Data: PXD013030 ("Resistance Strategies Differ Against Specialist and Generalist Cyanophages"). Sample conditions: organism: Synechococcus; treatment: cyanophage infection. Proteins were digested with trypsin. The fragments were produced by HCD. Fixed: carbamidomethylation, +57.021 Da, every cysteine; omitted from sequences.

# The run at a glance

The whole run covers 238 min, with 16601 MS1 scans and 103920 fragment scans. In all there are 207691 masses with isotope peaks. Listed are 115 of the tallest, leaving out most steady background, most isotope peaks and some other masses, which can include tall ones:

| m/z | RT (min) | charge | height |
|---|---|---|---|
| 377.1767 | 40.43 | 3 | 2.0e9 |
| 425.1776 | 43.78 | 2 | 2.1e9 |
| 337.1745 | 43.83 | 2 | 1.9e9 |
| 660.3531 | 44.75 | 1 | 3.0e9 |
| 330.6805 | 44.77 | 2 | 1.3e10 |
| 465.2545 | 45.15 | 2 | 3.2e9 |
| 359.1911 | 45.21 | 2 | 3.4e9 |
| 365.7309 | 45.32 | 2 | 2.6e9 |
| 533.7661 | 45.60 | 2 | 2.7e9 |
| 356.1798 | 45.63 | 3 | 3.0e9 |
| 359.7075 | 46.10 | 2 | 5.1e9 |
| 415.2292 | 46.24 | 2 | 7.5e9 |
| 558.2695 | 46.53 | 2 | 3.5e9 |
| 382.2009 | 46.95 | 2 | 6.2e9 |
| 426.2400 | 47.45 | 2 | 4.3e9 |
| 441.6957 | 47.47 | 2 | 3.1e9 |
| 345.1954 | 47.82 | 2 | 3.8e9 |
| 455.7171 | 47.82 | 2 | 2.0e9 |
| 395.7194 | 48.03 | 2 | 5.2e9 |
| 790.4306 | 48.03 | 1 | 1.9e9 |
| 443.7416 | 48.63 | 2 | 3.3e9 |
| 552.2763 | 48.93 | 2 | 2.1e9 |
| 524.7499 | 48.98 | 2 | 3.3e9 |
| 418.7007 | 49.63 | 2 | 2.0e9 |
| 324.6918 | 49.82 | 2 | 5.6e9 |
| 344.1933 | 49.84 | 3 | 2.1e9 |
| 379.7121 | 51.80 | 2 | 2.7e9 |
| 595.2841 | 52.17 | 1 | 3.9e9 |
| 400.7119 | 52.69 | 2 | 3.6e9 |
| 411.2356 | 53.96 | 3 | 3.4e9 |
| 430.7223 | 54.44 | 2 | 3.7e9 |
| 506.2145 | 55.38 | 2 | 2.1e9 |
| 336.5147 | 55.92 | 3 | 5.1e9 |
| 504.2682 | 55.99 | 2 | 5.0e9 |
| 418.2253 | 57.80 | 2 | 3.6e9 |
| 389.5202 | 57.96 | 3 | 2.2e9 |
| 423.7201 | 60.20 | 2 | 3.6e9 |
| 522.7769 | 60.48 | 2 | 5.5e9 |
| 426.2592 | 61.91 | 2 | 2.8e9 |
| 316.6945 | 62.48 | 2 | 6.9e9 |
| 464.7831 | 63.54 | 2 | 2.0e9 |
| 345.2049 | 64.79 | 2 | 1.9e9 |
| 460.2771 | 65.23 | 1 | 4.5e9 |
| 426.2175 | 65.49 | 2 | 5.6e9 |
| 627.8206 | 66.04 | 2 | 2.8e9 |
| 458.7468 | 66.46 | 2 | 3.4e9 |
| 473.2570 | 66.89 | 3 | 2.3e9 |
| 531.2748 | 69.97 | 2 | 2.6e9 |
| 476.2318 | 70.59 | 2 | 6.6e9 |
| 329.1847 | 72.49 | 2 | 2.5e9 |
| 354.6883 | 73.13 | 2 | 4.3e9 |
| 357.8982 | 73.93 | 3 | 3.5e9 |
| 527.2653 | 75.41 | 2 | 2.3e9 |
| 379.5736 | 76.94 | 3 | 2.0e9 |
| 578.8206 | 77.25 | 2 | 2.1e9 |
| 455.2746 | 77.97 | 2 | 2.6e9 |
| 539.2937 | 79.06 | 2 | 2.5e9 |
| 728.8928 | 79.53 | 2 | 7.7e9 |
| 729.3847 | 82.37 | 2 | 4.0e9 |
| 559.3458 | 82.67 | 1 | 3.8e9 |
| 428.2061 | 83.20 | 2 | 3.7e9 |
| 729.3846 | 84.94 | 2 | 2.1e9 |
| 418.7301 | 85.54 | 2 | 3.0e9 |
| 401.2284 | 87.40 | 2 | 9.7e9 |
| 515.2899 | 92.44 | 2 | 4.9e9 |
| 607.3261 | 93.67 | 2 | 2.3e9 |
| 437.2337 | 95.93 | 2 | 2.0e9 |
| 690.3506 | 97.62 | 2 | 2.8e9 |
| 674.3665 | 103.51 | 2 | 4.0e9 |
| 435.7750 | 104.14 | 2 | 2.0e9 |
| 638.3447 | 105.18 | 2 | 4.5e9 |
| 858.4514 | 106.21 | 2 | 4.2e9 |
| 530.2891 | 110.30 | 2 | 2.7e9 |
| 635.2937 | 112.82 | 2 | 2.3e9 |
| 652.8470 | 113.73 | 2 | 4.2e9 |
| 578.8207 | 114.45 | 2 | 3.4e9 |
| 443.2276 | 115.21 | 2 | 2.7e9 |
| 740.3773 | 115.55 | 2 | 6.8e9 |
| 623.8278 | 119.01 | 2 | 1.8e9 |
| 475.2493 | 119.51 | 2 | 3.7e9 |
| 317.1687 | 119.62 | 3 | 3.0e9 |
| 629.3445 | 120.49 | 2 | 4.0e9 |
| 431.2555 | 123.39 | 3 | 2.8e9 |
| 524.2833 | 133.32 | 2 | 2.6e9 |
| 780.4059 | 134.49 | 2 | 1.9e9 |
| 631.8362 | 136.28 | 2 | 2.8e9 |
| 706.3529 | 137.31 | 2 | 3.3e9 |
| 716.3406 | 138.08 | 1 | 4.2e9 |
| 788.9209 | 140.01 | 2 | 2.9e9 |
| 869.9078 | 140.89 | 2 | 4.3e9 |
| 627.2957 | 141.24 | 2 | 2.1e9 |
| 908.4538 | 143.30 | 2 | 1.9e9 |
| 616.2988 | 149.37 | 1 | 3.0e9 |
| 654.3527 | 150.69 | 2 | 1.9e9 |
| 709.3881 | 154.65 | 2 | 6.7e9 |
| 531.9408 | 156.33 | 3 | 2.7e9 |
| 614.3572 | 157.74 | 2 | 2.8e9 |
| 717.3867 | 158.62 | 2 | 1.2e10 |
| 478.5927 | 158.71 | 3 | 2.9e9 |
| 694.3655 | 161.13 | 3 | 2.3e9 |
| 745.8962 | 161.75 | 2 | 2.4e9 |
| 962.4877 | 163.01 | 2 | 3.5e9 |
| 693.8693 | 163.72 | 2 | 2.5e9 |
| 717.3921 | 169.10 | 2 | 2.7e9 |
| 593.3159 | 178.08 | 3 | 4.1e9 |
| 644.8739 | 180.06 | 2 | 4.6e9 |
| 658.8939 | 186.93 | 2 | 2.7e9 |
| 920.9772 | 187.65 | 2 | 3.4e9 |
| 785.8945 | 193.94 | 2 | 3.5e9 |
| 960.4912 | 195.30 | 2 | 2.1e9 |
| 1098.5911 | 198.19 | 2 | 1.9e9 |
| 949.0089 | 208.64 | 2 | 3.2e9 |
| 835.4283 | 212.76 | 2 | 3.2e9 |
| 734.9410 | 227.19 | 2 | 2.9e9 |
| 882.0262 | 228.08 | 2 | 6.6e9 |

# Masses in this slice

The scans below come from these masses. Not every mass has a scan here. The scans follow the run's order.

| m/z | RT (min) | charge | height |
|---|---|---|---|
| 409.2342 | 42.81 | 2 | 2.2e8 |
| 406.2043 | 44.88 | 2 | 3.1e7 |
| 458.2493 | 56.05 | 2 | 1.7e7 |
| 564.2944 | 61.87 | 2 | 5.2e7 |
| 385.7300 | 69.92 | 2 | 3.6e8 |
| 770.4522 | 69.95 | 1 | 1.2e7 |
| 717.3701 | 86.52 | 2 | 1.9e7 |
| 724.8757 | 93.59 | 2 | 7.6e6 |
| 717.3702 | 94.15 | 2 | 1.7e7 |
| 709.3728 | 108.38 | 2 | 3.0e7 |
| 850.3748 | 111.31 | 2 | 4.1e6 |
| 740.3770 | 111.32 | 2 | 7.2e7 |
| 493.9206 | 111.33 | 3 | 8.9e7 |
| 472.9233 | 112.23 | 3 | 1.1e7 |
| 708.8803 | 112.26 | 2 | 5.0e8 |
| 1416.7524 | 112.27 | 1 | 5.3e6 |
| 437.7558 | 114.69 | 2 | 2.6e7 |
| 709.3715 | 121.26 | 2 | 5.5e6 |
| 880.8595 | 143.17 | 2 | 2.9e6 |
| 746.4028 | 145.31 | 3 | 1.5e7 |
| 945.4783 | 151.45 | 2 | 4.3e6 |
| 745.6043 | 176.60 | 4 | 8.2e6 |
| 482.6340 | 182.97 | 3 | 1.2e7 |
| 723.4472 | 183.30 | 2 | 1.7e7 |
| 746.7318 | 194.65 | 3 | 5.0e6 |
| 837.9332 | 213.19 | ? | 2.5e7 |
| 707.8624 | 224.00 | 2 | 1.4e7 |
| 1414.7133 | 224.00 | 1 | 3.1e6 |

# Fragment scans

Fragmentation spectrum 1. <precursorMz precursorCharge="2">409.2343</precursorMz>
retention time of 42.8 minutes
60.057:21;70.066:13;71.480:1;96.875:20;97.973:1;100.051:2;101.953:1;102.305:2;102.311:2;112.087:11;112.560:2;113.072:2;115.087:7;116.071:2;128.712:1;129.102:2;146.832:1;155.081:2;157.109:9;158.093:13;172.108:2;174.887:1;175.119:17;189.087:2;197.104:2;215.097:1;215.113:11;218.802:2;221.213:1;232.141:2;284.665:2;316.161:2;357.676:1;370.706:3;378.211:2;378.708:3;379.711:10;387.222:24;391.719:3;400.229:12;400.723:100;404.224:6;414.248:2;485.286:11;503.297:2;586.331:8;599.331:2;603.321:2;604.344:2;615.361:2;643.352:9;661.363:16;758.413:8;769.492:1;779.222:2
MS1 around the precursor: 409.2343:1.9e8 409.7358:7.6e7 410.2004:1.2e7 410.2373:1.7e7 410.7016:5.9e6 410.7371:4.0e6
Assigned peaks:
| m/z | ion |
|---|---|
| 400.723 | p-NH3²⁺ |
| 175.119 | y1 |
| 661.363 | y7 |
| 158.093 | y1-NH3 |
| 400.229 | p-H2O²⁺ |
| 215.113 | y2-NH3 |
| 112.087 | imm(R-NH3) |
| 485.286 | b5 |
| 643.352 | b7 |
| 157.109 | y1-H2O |
| 586.331 | b6 |
| 404.224 | y4 |
| 197.104 | b2-NH3 |
| 316.161 | y3-NH3 |
| 604.344 | y6 |
| 232.141 | y2 |
| 503.297 | y5 |
| 284.665 | b6-H2O²⁺ |
| 414.248 | b4 |
| 615.361 | a7 |
Rank 1: RGTVATGR
Confidence: high
Close rivals: nothing close

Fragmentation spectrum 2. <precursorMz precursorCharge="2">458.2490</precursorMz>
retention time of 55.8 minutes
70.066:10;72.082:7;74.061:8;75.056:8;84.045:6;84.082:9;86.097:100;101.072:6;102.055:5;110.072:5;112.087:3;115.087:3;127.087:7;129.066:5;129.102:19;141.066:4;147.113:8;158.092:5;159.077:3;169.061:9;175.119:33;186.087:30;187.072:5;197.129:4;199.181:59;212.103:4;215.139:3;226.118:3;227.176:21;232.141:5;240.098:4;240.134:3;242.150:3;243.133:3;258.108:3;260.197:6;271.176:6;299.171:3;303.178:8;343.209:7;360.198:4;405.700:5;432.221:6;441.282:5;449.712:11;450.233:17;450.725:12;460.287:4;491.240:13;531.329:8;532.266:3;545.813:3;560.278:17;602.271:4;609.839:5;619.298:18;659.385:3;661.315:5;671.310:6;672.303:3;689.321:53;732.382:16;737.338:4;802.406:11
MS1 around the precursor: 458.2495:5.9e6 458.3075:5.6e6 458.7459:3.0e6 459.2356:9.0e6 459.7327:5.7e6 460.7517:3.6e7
Assigned peaks:
| m/z | ion |
|---|---|
| 86.097 | imm(L/I) |
| 199.181 | a2 |
| 689.321 | y5 |
| 175.119 | y1 |
| 227.176 | b2 |
| 560.278 | y4 |
| 802.406 | y6 |
| 303.178 | y2 |
| 671.310 | y5-H2O |
| 84.045 | imm(E-H2O) |
| 432.221 | y3 |
| 101.072 | imm(Q) |
| 158.092 | y1-NH3 |
| 102.055 | imm(E) |
| 240.098 | EQ-H2O internal |
| 215.139 | LE-CO internal |
| 243.133 | LE internal |
| 258.108 | EQ internal |
| 112.087 | imm(R-NH3) |
Rank 1: LLEQEQR
Confidence: high
Close rivals: nothing close

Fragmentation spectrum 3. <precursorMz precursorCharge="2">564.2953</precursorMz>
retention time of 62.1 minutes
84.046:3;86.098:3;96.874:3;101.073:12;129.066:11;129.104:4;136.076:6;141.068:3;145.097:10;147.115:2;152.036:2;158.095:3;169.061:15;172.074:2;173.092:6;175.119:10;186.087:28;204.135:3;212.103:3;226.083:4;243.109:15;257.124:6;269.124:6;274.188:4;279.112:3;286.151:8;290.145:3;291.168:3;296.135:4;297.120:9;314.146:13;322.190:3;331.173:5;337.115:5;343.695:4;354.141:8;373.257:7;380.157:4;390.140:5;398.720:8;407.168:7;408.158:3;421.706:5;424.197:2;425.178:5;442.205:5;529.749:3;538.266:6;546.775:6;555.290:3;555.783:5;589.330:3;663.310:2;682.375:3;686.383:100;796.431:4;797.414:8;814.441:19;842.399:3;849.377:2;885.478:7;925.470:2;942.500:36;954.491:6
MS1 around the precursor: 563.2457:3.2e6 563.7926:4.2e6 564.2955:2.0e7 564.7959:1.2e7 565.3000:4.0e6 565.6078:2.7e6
Assigned peaks:
| m/z | ion |
|---|---|
| 686.383 | y6 |
| 942.500 | y9 |
| 186.087 | b2 |
| 814.441 | y7 |
| 169.061 | b2-NH3 |
| 243.109 | b3 |
| 314.146 | b4 |
| 129.066 | GA internal |
| 175.119 | y1 |
| 297.120 | b4-NH3 |
| 797.414 | y7-NH3 |
| 398.720 | y7-H2O²⁺ |
| 286.151 | a4 |
| 885.478 | y8 |
| 373.257 | y3 |
| 257.124 | QGA internal |
| 555.783 | p-NH3²⁺ |
| 425.178 | b5-NH3 |
| 442.205 | b5 |
| 296.135 | b4-H2O |
| 796.431 | y7-H2O |
| 343.695 | y6²⁺ |
| 226.083 | b3-NH3 |
| 274.188 | y2 |
| 589.330 | y5 |
| 158.095 | a2 |
| 555.290 | p-H2O²⁺ |
| 424.197 | b5-H2O |
| 925.470 | y9-NH3 |
Rank 1: GQGAQPTDVVR
Confidence: high
Close rivals: nothing close

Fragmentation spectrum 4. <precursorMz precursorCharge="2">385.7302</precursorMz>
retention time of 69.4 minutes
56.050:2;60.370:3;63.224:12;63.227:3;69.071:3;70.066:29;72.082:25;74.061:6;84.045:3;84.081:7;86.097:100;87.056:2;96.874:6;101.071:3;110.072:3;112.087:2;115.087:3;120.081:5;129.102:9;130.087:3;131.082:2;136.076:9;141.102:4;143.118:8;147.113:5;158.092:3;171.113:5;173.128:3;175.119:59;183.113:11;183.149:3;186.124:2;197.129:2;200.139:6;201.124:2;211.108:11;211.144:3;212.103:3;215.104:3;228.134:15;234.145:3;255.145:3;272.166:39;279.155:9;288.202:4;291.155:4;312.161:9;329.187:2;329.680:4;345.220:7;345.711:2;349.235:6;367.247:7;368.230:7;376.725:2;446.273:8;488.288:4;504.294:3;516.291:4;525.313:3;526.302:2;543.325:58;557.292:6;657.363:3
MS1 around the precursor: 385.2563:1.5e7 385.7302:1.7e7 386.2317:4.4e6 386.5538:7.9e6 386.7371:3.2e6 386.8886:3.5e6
Assigned peaks:
| m/z | ion |
|---|---|
| 86.097 | imm(L/I) |
| 175.119 | y1 |
| 543.325 | y5 |
| 272.166 | y5²⁺ |
| 70.066 | imm(P) |
| 228.134 | b2 |
| 211.108 | b2-NH3 |
| 446.273 | y4 |
| 143.118 | GL-CO internal |
| 345.220 | y3 |
| 200.139 | a2 |
| 74.061 | imm(T) |
| 171.113 | GL internal |
| 288.202 | y2 |
| 657.363 | y6 |
| 158.092 | y1-NH3 |
| 212.103 | NP internal |
| 525.313 | y5-H2O |
| 87.056 | imm(N) |
| 376.725 | p-H2O²⁺ |
| 329.187 | y6²⁺ |
| 112.087 | imm(R-NH3) |
| 526.302 | y5-NH3 |
Rank 1: INPTGLR
Confidence: high
Close rivals: nothing close

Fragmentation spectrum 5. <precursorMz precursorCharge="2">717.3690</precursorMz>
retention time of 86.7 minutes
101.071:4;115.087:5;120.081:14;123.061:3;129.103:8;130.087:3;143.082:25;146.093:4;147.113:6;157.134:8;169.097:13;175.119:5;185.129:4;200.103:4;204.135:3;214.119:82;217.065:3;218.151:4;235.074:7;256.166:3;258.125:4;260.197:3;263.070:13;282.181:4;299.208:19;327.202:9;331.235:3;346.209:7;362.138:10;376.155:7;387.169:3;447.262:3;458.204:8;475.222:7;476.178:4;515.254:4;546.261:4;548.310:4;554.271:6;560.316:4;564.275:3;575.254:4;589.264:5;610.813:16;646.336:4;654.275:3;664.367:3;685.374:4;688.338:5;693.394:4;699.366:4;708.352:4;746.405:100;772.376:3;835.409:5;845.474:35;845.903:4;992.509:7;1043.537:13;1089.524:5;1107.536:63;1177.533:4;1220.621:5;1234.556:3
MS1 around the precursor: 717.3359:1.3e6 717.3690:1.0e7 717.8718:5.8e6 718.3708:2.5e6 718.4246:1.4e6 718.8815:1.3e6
Assigned peaks:
| m/z | ion |
|---|---|
| 746.405 | y8 |
| 214.119 | b3 |
| 1107.536 | y11 |
| 845.474 | y9 |
| 143.082 | b2 |
| 299.208 | a4 |
| 610.813 | y12²⁺ |
| 1043.537 | y11-CH4SO |
| 263.070 | N(+0.98)M(+15.99) internal |
| 362.138 | N(+0.98)M(+15.99)V internal |
| 327.202 | b4 |
| 129.103 | y1-H2O |
| 157.134 | AL-CO internal |
| 376.155 | LN(+0.98)M(+15.99) internal |
| 992.509 | y10 |
| 346.209 | y4 |
| 475.222 | LN(+0.98)M(+15.99)V internal |
| 235.074 | N(+0.98)M(+15.99)-CO internal |
| 554.271 | y11²⁺ |
| 147.113 | y1 |
| 115.087 | a2 |
| 1220.621 | y12 |
| 688.338 | b7 |
| 589.264 | b6 |
| 1089.524 | y11-H2O |
| 646.336 | y13²⁺ |
| 185.129 | AL internal |
| 218.151 | y2 |
| 685.374 | p-CH4SO²⁺ |
| 200.103 | GAA internal |
| 447.262 | y5 |
| 130.087 | y1-NH3 |
| 256.166 | AAL internal |
Rank 1: AAALN(+0.98)M(+15.99)VPTTTGAAK
Confidence: high
Close rivals: nothing close

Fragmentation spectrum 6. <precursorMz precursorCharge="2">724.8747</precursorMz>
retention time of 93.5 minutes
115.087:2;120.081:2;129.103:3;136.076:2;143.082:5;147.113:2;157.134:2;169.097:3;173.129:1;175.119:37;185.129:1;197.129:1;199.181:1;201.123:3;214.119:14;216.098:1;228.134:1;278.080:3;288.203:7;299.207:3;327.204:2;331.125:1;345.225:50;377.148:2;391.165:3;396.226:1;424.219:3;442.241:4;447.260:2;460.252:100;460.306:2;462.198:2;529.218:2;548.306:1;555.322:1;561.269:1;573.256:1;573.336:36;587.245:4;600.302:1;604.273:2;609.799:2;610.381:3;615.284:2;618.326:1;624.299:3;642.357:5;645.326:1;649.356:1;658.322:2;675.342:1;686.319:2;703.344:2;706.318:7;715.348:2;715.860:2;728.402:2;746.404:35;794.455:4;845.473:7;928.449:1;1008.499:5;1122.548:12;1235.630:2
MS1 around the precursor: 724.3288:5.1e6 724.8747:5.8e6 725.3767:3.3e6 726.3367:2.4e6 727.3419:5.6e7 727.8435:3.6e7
Compared with scan 5, the neutral mass is about 15.01 Da heavier. Recurring here: that scan's b2, b3, b4, y1, y5, y8 and y9. Moved by the same mass: scan 5's b6 to 604.273, b7 to 703.344, y11 to 1122.548, y12 to 1235.630.
Assigned peaks:
| m/z | ion |
|---|---|
| 746.404 | y8 |
| 214.119 | b3 |
| 1122.548 | y11 |
| 845.473 | y9 |
| 1008.499 | y10 |
| 143.082 | b2 |
| 587.245 | b6-NH3 |
| 424.219 | b5-NH3 |
| 201.123 | y2-NH3 |
| 299.207 | a4 |
| 391.165 | LNM(+31.99) internal |
| 129.103 | y1-H2O |
| 609.799 | y12-NH3²⁺ |
| 604.273 | b6 |
| 377.148 | NM(+31.99)V internal |
| 703.344 | b7 |
| 1235.630 | y12 |
| 686.319 | b7-NH3 |
| 147.113 | y1 |
| 115.087 | a2 |
| 447.260 | y5 |
| 327.204 | b4 |
| 649.356 | y7 |
| 645.326 | y13-NH3²⁺ |
| 548.306 | y6 |
Rank 1: AAALNM(+31.99)VPTTTGAAK
Confidence: fairly high
Close rivals: nothing close

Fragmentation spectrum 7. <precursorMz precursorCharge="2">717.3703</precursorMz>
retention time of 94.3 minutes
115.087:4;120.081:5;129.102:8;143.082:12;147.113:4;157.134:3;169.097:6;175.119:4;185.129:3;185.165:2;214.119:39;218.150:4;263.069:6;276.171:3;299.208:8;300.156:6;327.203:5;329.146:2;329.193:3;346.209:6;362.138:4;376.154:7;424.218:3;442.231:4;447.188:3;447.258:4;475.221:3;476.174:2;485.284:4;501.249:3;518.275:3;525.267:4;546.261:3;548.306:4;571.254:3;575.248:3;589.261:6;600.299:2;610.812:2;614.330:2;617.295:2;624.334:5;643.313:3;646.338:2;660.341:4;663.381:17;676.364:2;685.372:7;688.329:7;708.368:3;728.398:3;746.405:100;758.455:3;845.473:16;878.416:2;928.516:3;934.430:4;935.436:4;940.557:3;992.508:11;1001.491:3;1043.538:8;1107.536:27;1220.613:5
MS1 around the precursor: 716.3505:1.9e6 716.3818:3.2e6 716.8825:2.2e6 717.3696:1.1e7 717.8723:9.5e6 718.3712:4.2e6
The same precursor as scan 5, but 8 min later. Shared peaks include that scan's y5, y8, y9, y10, y11, y12, y12²⁺ and y13²⁺.
Assigned peaks:
| m/z | ion |
|---|---|
| 746.405 | y8 |
| 214.119 | b3 |
| 1107.536 | y11 |
| 845.473 | y9 |
| 143.082 | b2 |
| 992.508 | y10 |
| 299.208 | a4 |
| 129.102 | y1-H2O |
| 1043.538 | y11-CH4SO |
| 376.154 | LN(+0.98)M(+15.99) internal |
| 685.372 | p-CH4SO²⁺ |
| 688.329 | b7 |
| 263.069 | N(+0.98)M(+15.99) internal |
| 300.156 | ALN(+0.98) internal |
| 346.209 | y4 |
| 589.261 | b6 |
| 1220.613 | y12 |
| 624.334 | b7-CH4SO |
| 327.203 | b4 |
| 660.341 | a7 |
| 218.150 | y2 |
| 447.258 | y5 |
| 442.231 | b5 |
| 115.087 | a2 |
| 147.113 | y1 |
| 362.138 | N(+0.98)M(+15.99)V internal |
| 525.267 | b6-CH4SO |
| 548.306 | y6 |
| 157.134 | AL-CO internal |
| 571.254 | b6-H2O |
| 475.221 | LN(+0.98)M(+15.99)V internal |
| 185.129 | AL internal |
| 928.516 | y10-CH4SO |
| 424.218 | b5-H2O |
| 447.188 | ALN(+0.98)M(+15.99) internal |
| 708.368 | p-H2O²⁺ |
| 728.398 | y8-H2O |
| 610.812 | y12²⁺ |
| 646.338 | y13²⁺ |
| 614.330 | y13-CH4SO²⁺ |
Rank 1: AAALN(+0.98)M(+15.99)VPTTTGAAK
Confidence: high
Close rivals: nothing close

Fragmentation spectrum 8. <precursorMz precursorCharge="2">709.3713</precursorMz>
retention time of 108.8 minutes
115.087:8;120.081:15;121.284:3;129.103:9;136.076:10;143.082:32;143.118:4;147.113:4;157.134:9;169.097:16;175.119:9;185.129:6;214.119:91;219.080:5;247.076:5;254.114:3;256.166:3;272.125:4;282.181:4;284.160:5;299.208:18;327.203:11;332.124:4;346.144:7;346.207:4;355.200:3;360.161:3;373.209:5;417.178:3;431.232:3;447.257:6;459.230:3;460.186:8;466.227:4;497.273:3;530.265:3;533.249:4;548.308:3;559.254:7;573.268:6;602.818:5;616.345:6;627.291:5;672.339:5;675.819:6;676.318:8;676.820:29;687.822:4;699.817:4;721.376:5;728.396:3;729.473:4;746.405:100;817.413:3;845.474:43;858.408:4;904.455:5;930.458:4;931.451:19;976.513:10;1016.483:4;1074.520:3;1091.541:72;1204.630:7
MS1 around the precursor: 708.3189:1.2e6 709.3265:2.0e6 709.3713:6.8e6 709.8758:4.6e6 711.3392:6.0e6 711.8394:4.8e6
Relative to scan 5, the neutral mass is about 16.00 Da lighter. The peaks in common include that scan's b2, b3, b4, y1, y4, y5, y8 and y9. Moved by the same mass: that scan's b6 to 573.268, b7 to 672.339, y10 to 976.513, y11 to 1091.541, y12 to 1204.630.
Assigned peaks:
| m/z | ion |
|---|---|
| 746.405 | y8 |
| 214.119 | b3 |
| 1091.541 | y11 |
| 845.474 | y9 |
| 143.082 | b2 |
| 299.208 | a4 |
| 327.203 | b4 |
| 976.513 | y10 |
| 157.134 | AL-CO internal |
| 129.103 | y1-H2O |
| 115.087 | a2 |
| 1204.630 | y12 |
| 346.144 | N(+0.98)MV internal |
| 185.129 | AL internal |
| 573.268 | b6 |
| 447.257 | y5 |
| 219.080 | N(+0.98)M-CO internal |
| 602.818 | y12²⁺ |
| 247.076 | N(+0.98)M internal |
| 672.339 | b7 |
| 346.207 | y4 |
| 147.113 | y1 |
| 728.396 | y8-H2O |
| 459.230 | LN(+0.98)MV internal |
| 1074.520 | y11-NH3 |
| 256.166 | AAL internal |
| 360.161 | LN(+0.98)M internal |
| 548.308 | y6 |
Rank 1: AAALN(+0.98)MVPTTTGAAK
Confidence: high
Close rivals: nothing close

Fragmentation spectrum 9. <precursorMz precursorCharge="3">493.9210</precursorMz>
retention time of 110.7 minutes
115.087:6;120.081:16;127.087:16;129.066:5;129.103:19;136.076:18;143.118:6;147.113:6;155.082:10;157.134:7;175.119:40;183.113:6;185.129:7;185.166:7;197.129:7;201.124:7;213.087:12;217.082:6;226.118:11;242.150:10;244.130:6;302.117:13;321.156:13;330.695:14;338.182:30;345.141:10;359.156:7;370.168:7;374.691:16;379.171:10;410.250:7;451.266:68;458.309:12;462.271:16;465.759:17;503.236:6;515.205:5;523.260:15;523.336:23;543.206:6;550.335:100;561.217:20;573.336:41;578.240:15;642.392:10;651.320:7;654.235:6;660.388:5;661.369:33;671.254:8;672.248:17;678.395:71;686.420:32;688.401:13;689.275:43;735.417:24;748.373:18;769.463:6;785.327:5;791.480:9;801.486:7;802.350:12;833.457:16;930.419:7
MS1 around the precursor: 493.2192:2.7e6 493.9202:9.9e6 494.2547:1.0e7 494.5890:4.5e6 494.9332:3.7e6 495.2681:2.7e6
Assigned peaks:
| m/z | ion |
|---|---|
| 550.335 | y4 |
| 678.395 | y5 |
| 451.266 | y3 |
| 689.275 | b6 |
| 175.119 | y1 |
| 661.369 | y5-NH3 |
| 338.182 | y2 |
| 561.217 | b5 |
| 136.076 | imm(Y) |
| 672.248 | b6-NH3 |
| 321.156 | y2-NH3 |
| 226.118 | b2-H2O |
| 242.150 | QL internal |
| 345.141 | b6²⁺ |
| 791.480 | y6 |
| 359.156 | b3 |
| 930.419 | b8 |
| 244.130 | b2 |
| 543.206 | b5-H2O |
| 785.327 | b7-NH3 |
Rank 1: DKDSDQLQVIYR
Confidence: high
Close rivals: nothing close

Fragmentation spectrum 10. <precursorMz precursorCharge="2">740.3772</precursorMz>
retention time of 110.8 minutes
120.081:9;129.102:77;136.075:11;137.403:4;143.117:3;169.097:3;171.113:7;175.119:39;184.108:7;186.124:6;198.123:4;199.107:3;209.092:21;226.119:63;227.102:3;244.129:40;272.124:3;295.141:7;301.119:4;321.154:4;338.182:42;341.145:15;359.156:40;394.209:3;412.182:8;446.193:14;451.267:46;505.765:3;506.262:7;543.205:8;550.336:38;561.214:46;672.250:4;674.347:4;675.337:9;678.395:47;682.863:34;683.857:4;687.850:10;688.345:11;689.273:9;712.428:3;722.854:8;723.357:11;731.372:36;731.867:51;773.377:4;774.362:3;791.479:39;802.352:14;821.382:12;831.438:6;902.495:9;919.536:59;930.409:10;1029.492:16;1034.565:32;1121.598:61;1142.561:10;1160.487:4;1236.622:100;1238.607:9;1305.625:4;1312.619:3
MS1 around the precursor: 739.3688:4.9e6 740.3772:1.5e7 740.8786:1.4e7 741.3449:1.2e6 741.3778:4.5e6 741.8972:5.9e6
Same neutral mass as scan 9, at another charge and at about the same time. Shared peaks include that scan's b6, b8, y1, y2, y3, y4, y5 and y6.
Assigned peaks:
| m/z | ion |
|---|---|
| 1236.622 | y10 |
| 226.119 | b2-H2O |
| 1121.598 | y9 |
| 919.536 | y7 |
| 731.867 | p-NH3²⁺ |
| 678.395 | y5 |
| 561.214 | b5 |
| 451.267 | y3 |
| 338.182 | y2 |
| 244.129 | b2 |
| 359.156 | b3 |
| 175.119 | y1 |
| 791.479 | y6 |
| 550.336 | y4 |
| 731.372 | p-H2O²⁺ |
| 682.863 | y11²⁺ |
| 1034.565 | y8 |
| 1029.492 | b9 |
| 341.145 | b3-H2O |
| 446.193 | b4 |
| 802.352 | b7 |
| 136.075 | imm(Y) |
| 1142.561 | b10 |
| 930.409 | b8 |
| 689.273 | b6 |
| 543.205 | b5-H2O |
| 674.347 | y11-NH3²⁺ |
| 672.250 | b6-NH3 |
| 1305.625 | b11 |
| 321.154 | y2-NH3 |
| 227.102 | b2-NH3 |
| 774.362 | a7 |
Rank 1: DKDSDQLQVIYR
Confidence: high
Close rivals: nothing close

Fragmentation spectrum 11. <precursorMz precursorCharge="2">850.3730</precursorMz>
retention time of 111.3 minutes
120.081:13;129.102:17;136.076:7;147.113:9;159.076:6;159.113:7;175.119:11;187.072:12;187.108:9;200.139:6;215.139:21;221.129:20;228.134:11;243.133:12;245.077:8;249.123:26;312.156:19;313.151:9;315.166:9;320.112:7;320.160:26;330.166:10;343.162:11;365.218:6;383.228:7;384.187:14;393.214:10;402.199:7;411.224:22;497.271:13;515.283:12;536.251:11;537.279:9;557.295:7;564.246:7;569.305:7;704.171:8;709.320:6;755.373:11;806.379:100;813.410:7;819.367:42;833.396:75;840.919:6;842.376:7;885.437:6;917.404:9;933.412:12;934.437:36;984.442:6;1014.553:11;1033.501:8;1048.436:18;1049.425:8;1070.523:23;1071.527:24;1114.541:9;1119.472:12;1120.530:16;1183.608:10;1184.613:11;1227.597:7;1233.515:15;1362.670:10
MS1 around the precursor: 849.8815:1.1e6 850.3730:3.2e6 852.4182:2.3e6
Assigned peaks:
| m/z | ion |
|---|---|
| 819.367 | y7 |
| 249.123 | b2 |
| 320.160 | b3 |
| 221.129 | a2 |
| 1048.436 | y9 |
| 129.102 | y1-H2O |
| 1233.515 | y11 |
| 120.081 | imm(F) |
| 933.412 | y8 |
| 1119.472 | y10 |
| 755.373 | y7-CH4SO |
| 536.251 | y4 |
| 147.113 | y1 |
| 564.246 | b5-NH3 |
| 984.442 | y9-CH4SO |
Rank 1: TFAFNADNPGEM(+15.99)NQK
Confidence: high
Close rivals: nothing close

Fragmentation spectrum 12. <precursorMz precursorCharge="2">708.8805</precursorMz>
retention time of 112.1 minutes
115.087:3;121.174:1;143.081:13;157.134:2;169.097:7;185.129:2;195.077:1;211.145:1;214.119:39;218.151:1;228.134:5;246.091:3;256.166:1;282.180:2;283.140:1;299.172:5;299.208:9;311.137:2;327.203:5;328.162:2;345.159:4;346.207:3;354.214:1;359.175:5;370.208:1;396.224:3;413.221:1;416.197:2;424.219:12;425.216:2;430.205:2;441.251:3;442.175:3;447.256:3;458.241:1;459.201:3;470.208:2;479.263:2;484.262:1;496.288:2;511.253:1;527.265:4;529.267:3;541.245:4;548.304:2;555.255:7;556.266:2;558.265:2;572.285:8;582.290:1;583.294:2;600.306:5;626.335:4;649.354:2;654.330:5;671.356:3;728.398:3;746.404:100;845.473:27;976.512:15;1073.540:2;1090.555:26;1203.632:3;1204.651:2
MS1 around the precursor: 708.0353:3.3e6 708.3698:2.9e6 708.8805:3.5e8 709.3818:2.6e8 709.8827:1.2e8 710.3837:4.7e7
Relative to scan 8, the neutral mass is about 0.98 Da lighter. Recurring here: scan 8's b3, b4, y4, y5, y6, y8, y9 and y10. Moved by the same mass: scan 8's b6 to 572.285, b7 to 671.356, y11 to 1090.555, y12 to 1203.632.
Assigned peaks:
| m/z | ion |
|---|---|
| 746.404 | y8 |
| 214.119 | b3 |
| 845.473 | y9 |
| 1090.555 | y11 |
| 976.512 | y10 |
| 143.081 | b2 |
| 424.219 | b5-NH3 |
| 299.208 | a4 |
| 572.285 | b6 |
| 555.255 | b6-NH3 |
| 228.134 | LN internal |
| 327.203 | b4 |
| 359.175 | LNM internal |
| 299.172 | ALN internal |
| 654.330 | b7-NH3 |
| 345.159 | NMV internal |
| 447.256 | y5 |
| 246.091 | NM internal |
| 346.207 | y4 |
| 115.087 | a2 |
| 728.398 | y8-H2O |
| 1203.632 | y12 |
| 671.356 | b7 |
| 548.304 | y6 |
| 185.129 | AL internal |
| 157.134 | AL-CO internal |
| 649.354 | y7 |
| 370.208 | AALN internal |
| 458.241 | LNMV internal |
| 256.166 | AAL internal |
| 218.151 | y2 |
Rank 1: AAALNMVPTTTGAAK
Confidence: high
Close rivals: nothing close

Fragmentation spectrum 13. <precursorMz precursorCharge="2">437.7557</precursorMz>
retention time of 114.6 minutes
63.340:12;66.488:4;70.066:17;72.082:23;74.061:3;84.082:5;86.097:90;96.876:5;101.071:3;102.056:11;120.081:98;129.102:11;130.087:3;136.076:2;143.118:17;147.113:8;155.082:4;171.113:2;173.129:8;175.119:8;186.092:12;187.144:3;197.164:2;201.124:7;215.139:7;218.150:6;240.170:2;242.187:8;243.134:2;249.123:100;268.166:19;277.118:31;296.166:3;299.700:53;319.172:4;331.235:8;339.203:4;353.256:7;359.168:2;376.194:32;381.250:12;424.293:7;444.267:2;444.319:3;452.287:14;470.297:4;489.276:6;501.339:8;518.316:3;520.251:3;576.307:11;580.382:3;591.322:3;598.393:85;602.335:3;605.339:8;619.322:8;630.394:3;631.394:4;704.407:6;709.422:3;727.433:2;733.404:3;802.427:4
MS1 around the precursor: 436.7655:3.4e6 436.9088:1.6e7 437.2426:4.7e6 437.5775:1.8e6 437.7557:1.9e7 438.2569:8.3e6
Assigned peaks:
| m/z | ion |
|---|---|
| 249.123 | a2 |
| 120.081 | imm(F) |
| 86.097 | imm(L/I) |
| 598.393 | y6 |
| 299.700 | y6²⁺ |
| 277.118 | b2 |
| 268.166 | PGL internal |
| 143.118 | GL-CO internal |
| 70.066 | imm(P) |
| 452.287 | PGLLA internal |
| 381.250 | PGLL internal |
| 129.102 | y1-H2O |
| 102.056 | imm(E) |
| 501.339 | y5 |
| 147.113 | y1 |
| 331.235 | y3 |
| 201.124 | y2-NH3 |
| 218.150 | y2 |
| 84.082 | imm(K-NH3) |
| 155.082 | PG internal |
| 130.087 | y1-NH3 |
| 709.422 | y7-H2O |
| 444.319 | y4 |
| 727.433 | y7 |
| 171.113 | GL internal |
Rank 1: FEPGLLAK
Confidence: high
Close rivals: nothing close

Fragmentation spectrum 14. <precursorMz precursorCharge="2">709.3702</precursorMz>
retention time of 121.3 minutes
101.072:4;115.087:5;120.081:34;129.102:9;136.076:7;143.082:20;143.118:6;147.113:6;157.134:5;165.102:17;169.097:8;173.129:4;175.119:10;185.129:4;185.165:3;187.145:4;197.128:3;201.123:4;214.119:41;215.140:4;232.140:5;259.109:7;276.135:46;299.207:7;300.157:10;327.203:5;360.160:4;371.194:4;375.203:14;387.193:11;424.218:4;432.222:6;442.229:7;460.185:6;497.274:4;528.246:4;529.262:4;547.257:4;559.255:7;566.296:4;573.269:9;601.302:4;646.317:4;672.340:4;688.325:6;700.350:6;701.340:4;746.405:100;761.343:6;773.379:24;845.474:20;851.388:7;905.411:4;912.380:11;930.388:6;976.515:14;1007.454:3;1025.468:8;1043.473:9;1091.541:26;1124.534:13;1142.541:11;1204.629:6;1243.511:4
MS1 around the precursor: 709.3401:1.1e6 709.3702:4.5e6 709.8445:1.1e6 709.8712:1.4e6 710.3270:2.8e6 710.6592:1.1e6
The same precursor as scan 8, but 12 min later. Shared peaks include scan 8's b6, b7, y1, y8, y9, y10, y11 and y12.
Assigned peaks:
| m/z | ion |
|---|---|
| 746.405 | y8 |
| 214.119 | b3 |
| 1091.541 | y11 |
| 845.474 | y9 |
| 143.082 | b2 |
| 976.515 | y10 |
| 300.157 | ALN(+0.98) internal |
| 129.102 | y1-H2O |
| 573.269 | b6 |
| 442.229 | b5 |
| 299.207 | a4 |
| 147.113 | y1 |
| 1204.629 | y12 |
| 327.203 | b4 |
| 115.087 | a2 |
| 157.134 | AL-CO internal |
| 185.129 | AL internal |
| 360.160 | LN(+0.98)M internal |
| 672.340 | b7 |
| 424.218 | b5-H2O |
| 529.262 | PTTTGA internal |
| 201.123 | y2-NH3 |
| 371.194 | AALN(+0.98) internal |
| 197.128 | VP internal |
Rank 1: AAALN(+0.98)MVPTTTGAAK
Confidence: high
Close rivals: nothing close

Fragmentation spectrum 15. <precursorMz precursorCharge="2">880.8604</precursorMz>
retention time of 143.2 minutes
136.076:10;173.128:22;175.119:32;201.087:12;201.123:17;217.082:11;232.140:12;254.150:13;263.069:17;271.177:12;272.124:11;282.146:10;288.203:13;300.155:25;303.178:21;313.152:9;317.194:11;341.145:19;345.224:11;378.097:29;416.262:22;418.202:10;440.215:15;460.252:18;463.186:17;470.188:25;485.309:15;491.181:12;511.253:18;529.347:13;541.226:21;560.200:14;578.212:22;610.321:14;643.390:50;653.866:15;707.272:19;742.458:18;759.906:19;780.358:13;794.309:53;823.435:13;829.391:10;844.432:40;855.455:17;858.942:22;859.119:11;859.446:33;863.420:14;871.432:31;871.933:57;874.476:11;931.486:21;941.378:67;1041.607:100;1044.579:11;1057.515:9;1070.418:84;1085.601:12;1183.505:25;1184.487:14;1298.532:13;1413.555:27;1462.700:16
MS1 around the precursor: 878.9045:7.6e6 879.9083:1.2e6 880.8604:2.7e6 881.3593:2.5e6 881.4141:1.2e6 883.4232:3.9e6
Assigned peaks:
| m/z | ion |
|---|---|
| 1070.418 | y9 |
| 941.378 | y8 |
| 794.309 | y7 |
| 175.119 | y1 |
| 378.097 | M(+15.99)DD internal |
| 1413.555 | y12 |
| 1183.505 | y10 |
| 578.212 | b5 |
| 173.128 | a2 |
| 303.178 | y3 |
| 707.272 | y6 |
| 201.123 | b2 |
| 463.186 | b4 |
| 560.200 | b5-H2O |
| 1298.532 | y11 |
| 232.140 | y2 |
| 491.181 | LM(+15.99)DD internal |
| 418.202 | y4 |
Rank 1: SLM(+15.99)DDIEFSCEDAGR
Confidence: high
Close rivals: nothing close

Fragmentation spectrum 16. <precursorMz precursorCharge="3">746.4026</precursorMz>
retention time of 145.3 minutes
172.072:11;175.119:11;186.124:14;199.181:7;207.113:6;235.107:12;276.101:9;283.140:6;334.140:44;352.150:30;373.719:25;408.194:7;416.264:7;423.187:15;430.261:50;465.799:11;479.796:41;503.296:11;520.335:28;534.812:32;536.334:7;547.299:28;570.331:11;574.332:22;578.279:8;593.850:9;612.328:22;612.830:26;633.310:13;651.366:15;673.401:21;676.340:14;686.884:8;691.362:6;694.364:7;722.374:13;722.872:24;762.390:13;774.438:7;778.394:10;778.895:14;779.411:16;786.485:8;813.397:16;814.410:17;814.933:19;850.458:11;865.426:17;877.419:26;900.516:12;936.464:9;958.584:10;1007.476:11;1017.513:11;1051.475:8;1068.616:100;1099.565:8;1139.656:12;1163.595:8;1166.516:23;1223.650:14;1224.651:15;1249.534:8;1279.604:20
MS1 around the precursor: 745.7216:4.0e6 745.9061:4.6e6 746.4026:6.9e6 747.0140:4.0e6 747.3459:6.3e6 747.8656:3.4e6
Assigned peaks:
| m/z | ion |
|---|---|
| 430.261 | b7²⁺ |
| 479.796 | b8²⁺ |
| 520.335 | b4 |
| 373.719 | b6²⁺ |
| 1166.516 | y11 |
| 1279.604 | y12 |
| 865.426 | y8 |
| 651.366 | b11²⁺ |
| 958.584 | b8 |
| 778.394 | y7 |
| 593.850 | b10²⁺ |
| 936.464 | y9 |
| 578.279 | y5 |
| 686.884 | b12²⁺ |
| 694.364 | y19³⁺ |
| 536.334 | b9²⁺ |
| 691.362 | y6 |
Rank 1: RLLHPELVIDDASSLSDTQK
Confidence: high
Close rivals: nothing close

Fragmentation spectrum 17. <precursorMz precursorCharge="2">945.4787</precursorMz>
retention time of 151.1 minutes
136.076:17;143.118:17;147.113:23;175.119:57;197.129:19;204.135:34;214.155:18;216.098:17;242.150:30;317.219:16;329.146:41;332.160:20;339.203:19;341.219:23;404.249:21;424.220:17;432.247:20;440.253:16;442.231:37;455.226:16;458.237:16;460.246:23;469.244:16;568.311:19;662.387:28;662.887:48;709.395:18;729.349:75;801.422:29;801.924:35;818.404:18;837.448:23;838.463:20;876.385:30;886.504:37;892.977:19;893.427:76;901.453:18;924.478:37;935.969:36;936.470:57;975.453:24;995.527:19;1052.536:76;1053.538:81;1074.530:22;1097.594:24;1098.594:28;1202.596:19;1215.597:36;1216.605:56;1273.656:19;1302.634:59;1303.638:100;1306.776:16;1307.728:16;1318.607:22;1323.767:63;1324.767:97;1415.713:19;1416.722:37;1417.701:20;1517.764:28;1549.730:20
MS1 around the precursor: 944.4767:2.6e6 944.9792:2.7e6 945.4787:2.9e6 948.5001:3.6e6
Assigned peaks:
| m/z | ion |
|---|---|
| 729.349 | y7 |
| 175.119 | y1 |
| 936.470 | p-H2O²⁺ |
| 876.385 | y8 |
| 242.150 | b2 |
| 1098.594 | b10-CH4SO isotope |
| 975.453 | y9 |
| 1097.594 | b10-CH4SO |
| 341.219 | b3 |
| 1074.530 | y10 |
| 1549.730 | y14 |
| 1202.596 | y11 |
| 1415.713 | b13-NH3 |
| 214.155 | a2 |
| 458.237 | y4 |
Rank 1: QLVFAEQVVM(+15.99)PSSPADR
Confidence: high
Close rivals: nothing close

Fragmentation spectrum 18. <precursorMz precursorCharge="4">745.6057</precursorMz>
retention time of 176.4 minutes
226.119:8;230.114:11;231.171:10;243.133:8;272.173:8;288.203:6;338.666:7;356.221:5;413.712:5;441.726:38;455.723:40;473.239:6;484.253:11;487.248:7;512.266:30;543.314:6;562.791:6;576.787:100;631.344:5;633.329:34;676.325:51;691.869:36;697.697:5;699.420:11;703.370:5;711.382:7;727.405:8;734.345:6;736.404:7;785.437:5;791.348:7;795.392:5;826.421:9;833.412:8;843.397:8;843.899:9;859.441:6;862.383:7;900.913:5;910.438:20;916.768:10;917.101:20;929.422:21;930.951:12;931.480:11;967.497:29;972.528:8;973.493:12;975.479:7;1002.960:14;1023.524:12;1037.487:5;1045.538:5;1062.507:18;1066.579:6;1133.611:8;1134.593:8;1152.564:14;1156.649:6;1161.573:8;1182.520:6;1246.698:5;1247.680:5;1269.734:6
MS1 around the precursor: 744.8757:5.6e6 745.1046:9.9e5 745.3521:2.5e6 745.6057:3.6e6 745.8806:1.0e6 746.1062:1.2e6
Assigned peaks:
| m/z | ion |
|---|---|
| 676.325 | y5 |
| 929.422 | y17²⁺ |
| 917.101 | y24³⁺ isotope |
| 1062.507 | y9 |
| 1002.960 | y18²⁺ |
| 973.493 | b8 |
| 230.114 | b2 |
| 916.768 | y24³⁺ |
| 843.899 | y15²⁺ isotope |
| 826.421 | b7 |
| 1161.573 | y10 |
| 272.173 | y2 |
| 843.397 | y15²⁺ |
| 975.479 | y8 |
| 338.666 | y5²⁺ |
| 487.248 | b8²⁺ |
| 791.348 | y6 |
| 862.383 | y7 |
| 900.913 | y16²⁺ |
| 413.712 | b7²⁺ |
Rank 1: TQQRPQSFFGDGCVAHVSLADPFCPR at M+2
Confidence: high
Close rivals: nothing close

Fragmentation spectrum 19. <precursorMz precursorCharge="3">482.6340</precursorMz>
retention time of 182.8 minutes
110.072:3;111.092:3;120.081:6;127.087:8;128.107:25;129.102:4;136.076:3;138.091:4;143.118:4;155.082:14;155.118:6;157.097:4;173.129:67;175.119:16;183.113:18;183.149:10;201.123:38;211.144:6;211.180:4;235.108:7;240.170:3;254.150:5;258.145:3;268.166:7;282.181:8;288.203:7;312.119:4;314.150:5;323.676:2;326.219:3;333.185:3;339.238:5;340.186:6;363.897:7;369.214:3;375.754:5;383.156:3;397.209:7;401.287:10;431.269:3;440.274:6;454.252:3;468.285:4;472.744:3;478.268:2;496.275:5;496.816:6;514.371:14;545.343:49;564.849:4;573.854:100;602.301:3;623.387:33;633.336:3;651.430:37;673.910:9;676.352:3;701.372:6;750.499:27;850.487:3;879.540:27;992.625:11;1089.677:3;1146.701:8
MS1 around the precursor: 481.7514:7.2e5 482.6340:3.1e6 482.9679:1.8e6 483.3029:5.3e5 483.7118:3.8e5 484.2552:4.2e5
Assigned peaks:
| m/z | ion |
|---|---|
| 573.854 | y10²⁺ |
| 173.129 | a2 |
| 545.343 | y9²⁺ |
| 201.123 | b2 |
| 651.430 | y5 |
| 623.387 | y11²⁺ |
| 879.540 | y7 |
| 750.499 | y6 |
| 183.113 | b2-H2O |
| 175.119 | y1 |
| 514.371 | y4 |
| 155.082 | GP internal |
| 992.625 | y8 |
| 183.149 | PL-CO internal |
| 401.287 | y3 |
| 673.910 | y12²⁺ |
| 1146.701 | y10 |
| 282.181 | b3-H2O |
| 127.087 | GP-CO internal |
| 397.209 | GPLE internal |
| 288.203 | y2 |
| 268.166 | GPL internal |
| 340.186 | PLE internal |
| 211.144 | PL internal |
| 440.274 | y7²⁺ |
| 496.816 | y8²⁺ |
| 254.150 | VGP internal |
| 375.754 | y6²⁺ |
| 129.102 | VG-CO internal |
| 564.849 | y10-H2O²⁺ |
| 157.097 | VG internal |
| 1089.677 | y9 |
| 110.072 | imm(H) |
| 431.269 | y7-H2O²⁺ |
| 326.219 | y5²⁺ |
| 258.145 | TVG internal |
Rank 1: VTVGPLEVHLLLR
Confidence: high
Close rivals: nothing close

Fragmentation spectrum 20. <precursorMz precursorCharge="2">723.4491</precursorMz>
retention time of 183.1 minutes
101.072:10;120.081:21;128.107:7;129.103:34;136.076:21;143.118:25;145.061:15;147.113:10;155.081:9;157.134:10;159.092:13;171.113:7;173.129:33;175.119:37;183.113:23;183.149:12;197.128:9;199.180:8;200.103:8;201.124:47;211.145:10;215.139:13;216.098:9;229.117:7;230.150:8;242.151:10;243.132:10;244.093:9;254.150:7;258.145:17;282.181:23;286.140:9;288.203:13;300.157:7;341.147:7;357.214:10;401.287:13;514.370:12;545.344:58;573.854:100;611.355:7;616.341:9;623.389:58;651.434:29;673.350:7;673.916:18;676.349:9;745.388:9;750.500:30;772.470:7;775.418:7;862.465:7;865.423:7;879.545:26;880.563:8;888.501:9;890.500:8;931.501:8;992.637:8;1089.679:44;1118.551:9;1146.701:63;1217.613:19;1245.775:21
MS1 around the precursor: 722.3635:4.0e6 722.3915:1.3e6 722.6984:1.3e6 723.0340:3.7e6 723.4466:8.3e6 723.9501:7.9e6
Same neutral mass as scan 19, in a different charge state and at about the same time. Shared peaks include scan 19's y6, y7, y9, y9²⁺, y10, y10²⁺, y11²⁺ and y12²⁺.
Assigned peaks:
| m/z | ion |
|---|---|
| 573.854 | y10²⁺ |
| 1146.701 | y10 |
| 623.389 | y11²⁺ |
| 545.344 | y9²⁺ |
| 201.124 | b2 |
| 1089.679 | y9 |
| 175.119 | y1 |
| 173.129 | a2 |
| 750.500 | y6 |
| 651.434 | y5 |
| 879.545 | y7 |
| 183.113 | b2-H2O |
| 282.181 | b3-H2O |
| 1245.775 | y11 |
| 673.916 | y12²⁺ |
| 258.145 | TVG internal |
| 401.287 | y3 |
| 215.139 | LE-CO internal |
| 288.203 | y2 |
| 514.370 | y4 |
| 183.149 | PL-CO internal |
| 357.214 | b4 |
| 211.145 | PL internal |
| 243.132 | LE internal |
| 155.081 | GP internal |
| 254.150 | VGP internal |
| 229.117 | EV internal |
Rank 1: VTVGPLEVHLLLR
Confidence: high
Close rivals: nothing close

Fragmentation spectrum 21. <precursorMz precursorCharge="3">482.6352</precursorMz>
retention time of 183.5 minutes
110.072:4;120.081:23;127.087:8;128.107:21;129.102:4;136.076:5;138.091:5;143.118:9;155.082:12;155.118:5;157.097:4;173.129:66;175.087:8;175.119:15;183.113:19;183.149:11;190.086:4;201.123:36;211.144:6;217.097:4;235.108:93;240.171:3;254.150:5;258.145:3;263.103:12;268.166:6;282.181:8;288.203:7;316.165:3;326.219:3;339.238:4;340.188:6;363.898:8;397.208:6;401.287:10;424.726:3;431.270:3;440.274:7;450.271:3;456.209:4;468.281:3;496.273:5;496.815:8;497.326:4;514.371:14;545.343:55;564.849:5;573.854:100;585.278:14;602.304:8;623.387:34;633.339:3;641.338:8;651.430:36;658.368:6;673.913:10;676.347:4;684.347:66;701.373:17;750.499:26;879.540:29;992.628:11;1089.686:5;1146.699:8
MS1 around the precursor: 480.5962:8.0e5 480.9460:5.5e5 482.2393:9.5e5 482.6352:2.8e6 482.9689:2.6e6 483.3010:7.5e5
The same neutral mass as scan 20, at another charge and at about the same time. Recurring here: that scan's y6, y7, y9, y9²⁺, y10, y10²⁺, y11²⁺ and y12²⁺.
Assigned peaks:
| m/z | ion |
|---|---|
| 573.854 | y10²⁺ |
| 173.129 | a2 |
| 545.343 | y9²⁺ |
| 201.123 | b2 |
| 651.430 | y5 |
| 623.387 | y11²⁺ |
| 879.540 | y7 |
| 750.499 | y6 |
| 183.113 | b2-H2O |
| 175.119 | y1 |
| 514.371 | y4 |
| 155.082 | GP internal |
| 992.628 | y8 |
| 183.149 | PL-CO internal |
| 401.287 | y3 |
| 673.913 | y12²⁺ |
| 282.181 | b3-H2O |
| 127.087 | GP-CO internal |
| 1146.699 | y10 |
| 496.815 | y8²⁺ |
| 288.203 | y2 |
| 440.274 | y7²⁺ |
| 340.188 | PLE internal |
| 211.144 | PL internal |
| 268.166 | GPL internal |
| 397.208 | GPLE internal |
| 254.150 | VGP internal |
| 564.849 | y10-H2O²⁺ |
| 1089.686 | y9 |
| 129.102 | VG-CO internal |
| 157.097 | VG internal |
| 110.072 | imm(H) |
| 326.219 | y5²⁺ |
| 258.145 | TVG internal |
| 431.270 | y7-H2O²⁺ |
Rank 1: VTVGPLEVHLLLR
Confidence: high
Close rivals: nothing close

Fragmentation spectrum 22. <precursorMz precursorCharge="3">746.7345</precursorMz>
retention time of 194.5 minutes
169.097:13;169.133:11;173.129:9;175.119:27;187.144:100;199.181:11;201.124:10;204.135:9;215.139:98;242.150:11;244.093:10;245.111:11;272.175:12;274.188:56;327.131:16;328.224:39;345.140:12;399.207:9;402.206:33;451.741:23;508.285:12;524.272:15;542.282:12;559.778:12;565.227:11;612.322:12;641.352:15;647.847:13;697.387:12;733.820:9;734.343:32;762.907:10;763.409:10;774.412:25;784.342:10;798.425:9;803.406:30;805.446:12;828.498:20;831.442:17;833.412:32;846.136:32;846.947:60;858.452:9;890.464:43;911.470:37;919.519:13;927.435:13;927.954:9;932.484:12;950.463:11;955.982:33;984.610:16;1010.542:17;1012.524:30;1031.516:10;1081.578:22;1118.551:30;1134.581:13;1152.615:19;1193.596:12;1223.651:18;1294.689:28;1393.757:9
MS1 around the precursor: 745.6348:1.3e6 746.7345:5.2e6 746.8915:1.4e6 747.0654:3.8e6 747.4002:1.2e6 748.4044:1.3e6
Assigned peaks:
| m/z | ion |
|---|---|
| 187.144 | a2 |
| 215.139 | b2 |
| 846.947 | y17²⁺ |
| 274.188 | y2 |
| 890.464 | y18²⁺ |
| 328.224 | b3 |
| 911.470 | y8 |
| 955.982 | y19²⁺ |
| 1012.524 | y20²⁺ |
| 1294.689 | y13 |
| 175.119 | y1 |
| 774.412 | y7 |
| 1081.578 | y10 |
| 1152.615 | y11 |
| 1223.651 | y12 |
| 1010.542 | y9 |
| 647.847 | y13²⁺ |
| 169.097 | PA internal |
| 697.387 | y14²⁺ |
| 242.150 | VAA internal |
| 763.409 | y15²⁺ isotope |
| 201.124 | VT internal |
| 762.907 | y15²⁺ |
| 173.129 | VT-CO internal |
| 798.425 | y16²⁺ |
| 399.207 | PAMV internal |
| 1393.757 | y14 |
Rank 1: TLLMSPAMVAAAAVHGQVTDVR
Confidence: fairly high
Close rivals: nothing close

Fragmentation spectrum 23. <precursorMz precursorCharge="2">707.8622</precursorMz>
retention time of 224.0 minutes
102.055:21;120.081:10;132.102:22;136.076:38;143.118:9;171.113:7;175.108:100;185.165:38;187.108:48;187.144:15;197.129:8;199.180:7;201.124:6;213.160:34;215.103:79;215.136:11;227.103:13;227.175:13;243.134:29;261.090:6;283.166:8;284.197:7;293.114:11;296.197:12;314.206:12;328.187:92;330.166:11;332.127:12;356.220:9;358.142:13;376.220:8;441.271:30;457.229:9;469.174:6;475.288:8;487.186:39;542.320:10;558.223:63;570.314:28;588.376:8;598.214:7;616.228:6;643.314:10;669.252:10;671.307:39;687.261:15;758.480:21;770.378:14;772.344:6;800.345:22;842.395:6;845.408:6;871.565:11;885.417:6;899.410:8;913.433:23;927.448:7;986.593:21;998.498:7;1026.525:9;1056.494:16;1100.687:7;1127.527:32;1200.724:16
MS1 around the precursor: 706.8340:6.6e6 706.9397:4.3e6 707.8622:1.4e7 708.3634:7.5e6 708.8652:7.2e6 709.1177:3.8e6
Assigned peaks:
| m/z | ion |
|---|---|
| 175.108 | y2 |
| 328.187 | b3 |
| 215.103 | b2 |
| 558.223 | PEMEA internal |
| 187.108 | a2 |
| 671.307 | PEMEAI internal |
| 487.186 | EPEM internal |
| 1127.527 | b10 |
| 441.271 | b4 |
| 570.314 | b5 |
| 102.055 | imm(E) |
| 1056.494 | b9 |
| 358.142 | PEM internal |
| 332.127 | MEA internal |
| 542.320 | a5 |
| 356.220 | LLE internal |
| 284.197 | AIV internal |
| 927.448 | b8 |
| 845.408 | y8 |
Rank 1: DVLLEPEMEAIVG
Confidence: high
Close rivals: nothing close

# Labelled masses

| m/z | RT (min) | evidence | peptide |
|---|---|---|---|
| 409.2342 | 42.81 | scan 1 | RGTVATGR |
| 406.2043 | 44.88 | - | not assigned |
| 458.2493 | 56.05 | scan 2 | LLEQEQR |
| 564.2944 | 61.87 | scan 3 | GQGAQPTDVVR |
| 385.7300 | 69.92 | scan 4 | INPTGLR |
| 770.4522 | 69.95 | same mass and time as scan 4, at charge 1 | INPTGLR |
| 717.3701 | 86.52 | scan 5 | AAALN(+0.98)M(+15.99)VPTTTGAAK |
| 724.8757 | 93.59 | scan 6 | AAALNM(+31.99)VPTTTGAAK |
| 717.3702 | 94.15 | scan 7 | AAALN(+0.98)M(+15.99)VPTTTGAAK |
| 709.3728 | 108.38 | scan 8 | AAALN(+0.98)MVPTTTGAAK |
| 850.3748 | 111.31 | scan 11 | TFAFNADNPGEM(+15.99)NQK |
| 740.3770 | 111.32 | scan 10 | DKDSDQLQVIYR |
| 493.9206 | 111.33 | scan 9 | DKDSDQLQVIYR |
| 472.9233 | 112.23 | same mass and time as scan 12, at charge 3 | AAALNMVPTTTGAAK |
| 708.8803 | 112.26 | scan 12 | AAALNMVPTTTGAAK |
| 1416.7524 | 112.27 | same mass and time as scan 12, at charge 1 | AAALNMVPTTTGAAK |
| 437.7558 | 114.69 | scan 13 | FEPGLLAK |
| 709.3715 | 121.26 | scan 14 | AAALN(+0.98)MVPTTTGAAK |
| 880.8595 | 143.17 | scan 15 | SLM(+15.99)DDIEFSCEDAGR |
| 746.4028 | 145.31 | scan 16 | RLLHPELVIDDASSLSDTQK |
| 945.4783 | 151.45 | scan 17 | QLVFAEQVVM(+15.99)PSSPADR |
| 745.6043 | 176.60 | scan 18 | TQQRPQSFFGDGCVAHVSLADPFCPR at M+2 |
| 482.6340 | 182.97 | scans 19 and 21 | VTVGPLEVHLLLR |
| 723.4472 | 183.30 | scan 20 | VTVGPLEVHLLLR |
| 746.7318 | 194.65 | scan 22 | TLLMSPAMVAAAAVHGQVTDVR |
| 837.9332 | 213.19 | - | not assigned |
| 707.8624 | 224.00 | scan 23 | DVLLEPEMEAIVG |
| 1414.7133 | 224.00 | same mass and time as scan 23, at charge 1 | DVLLEPEMEAIVG |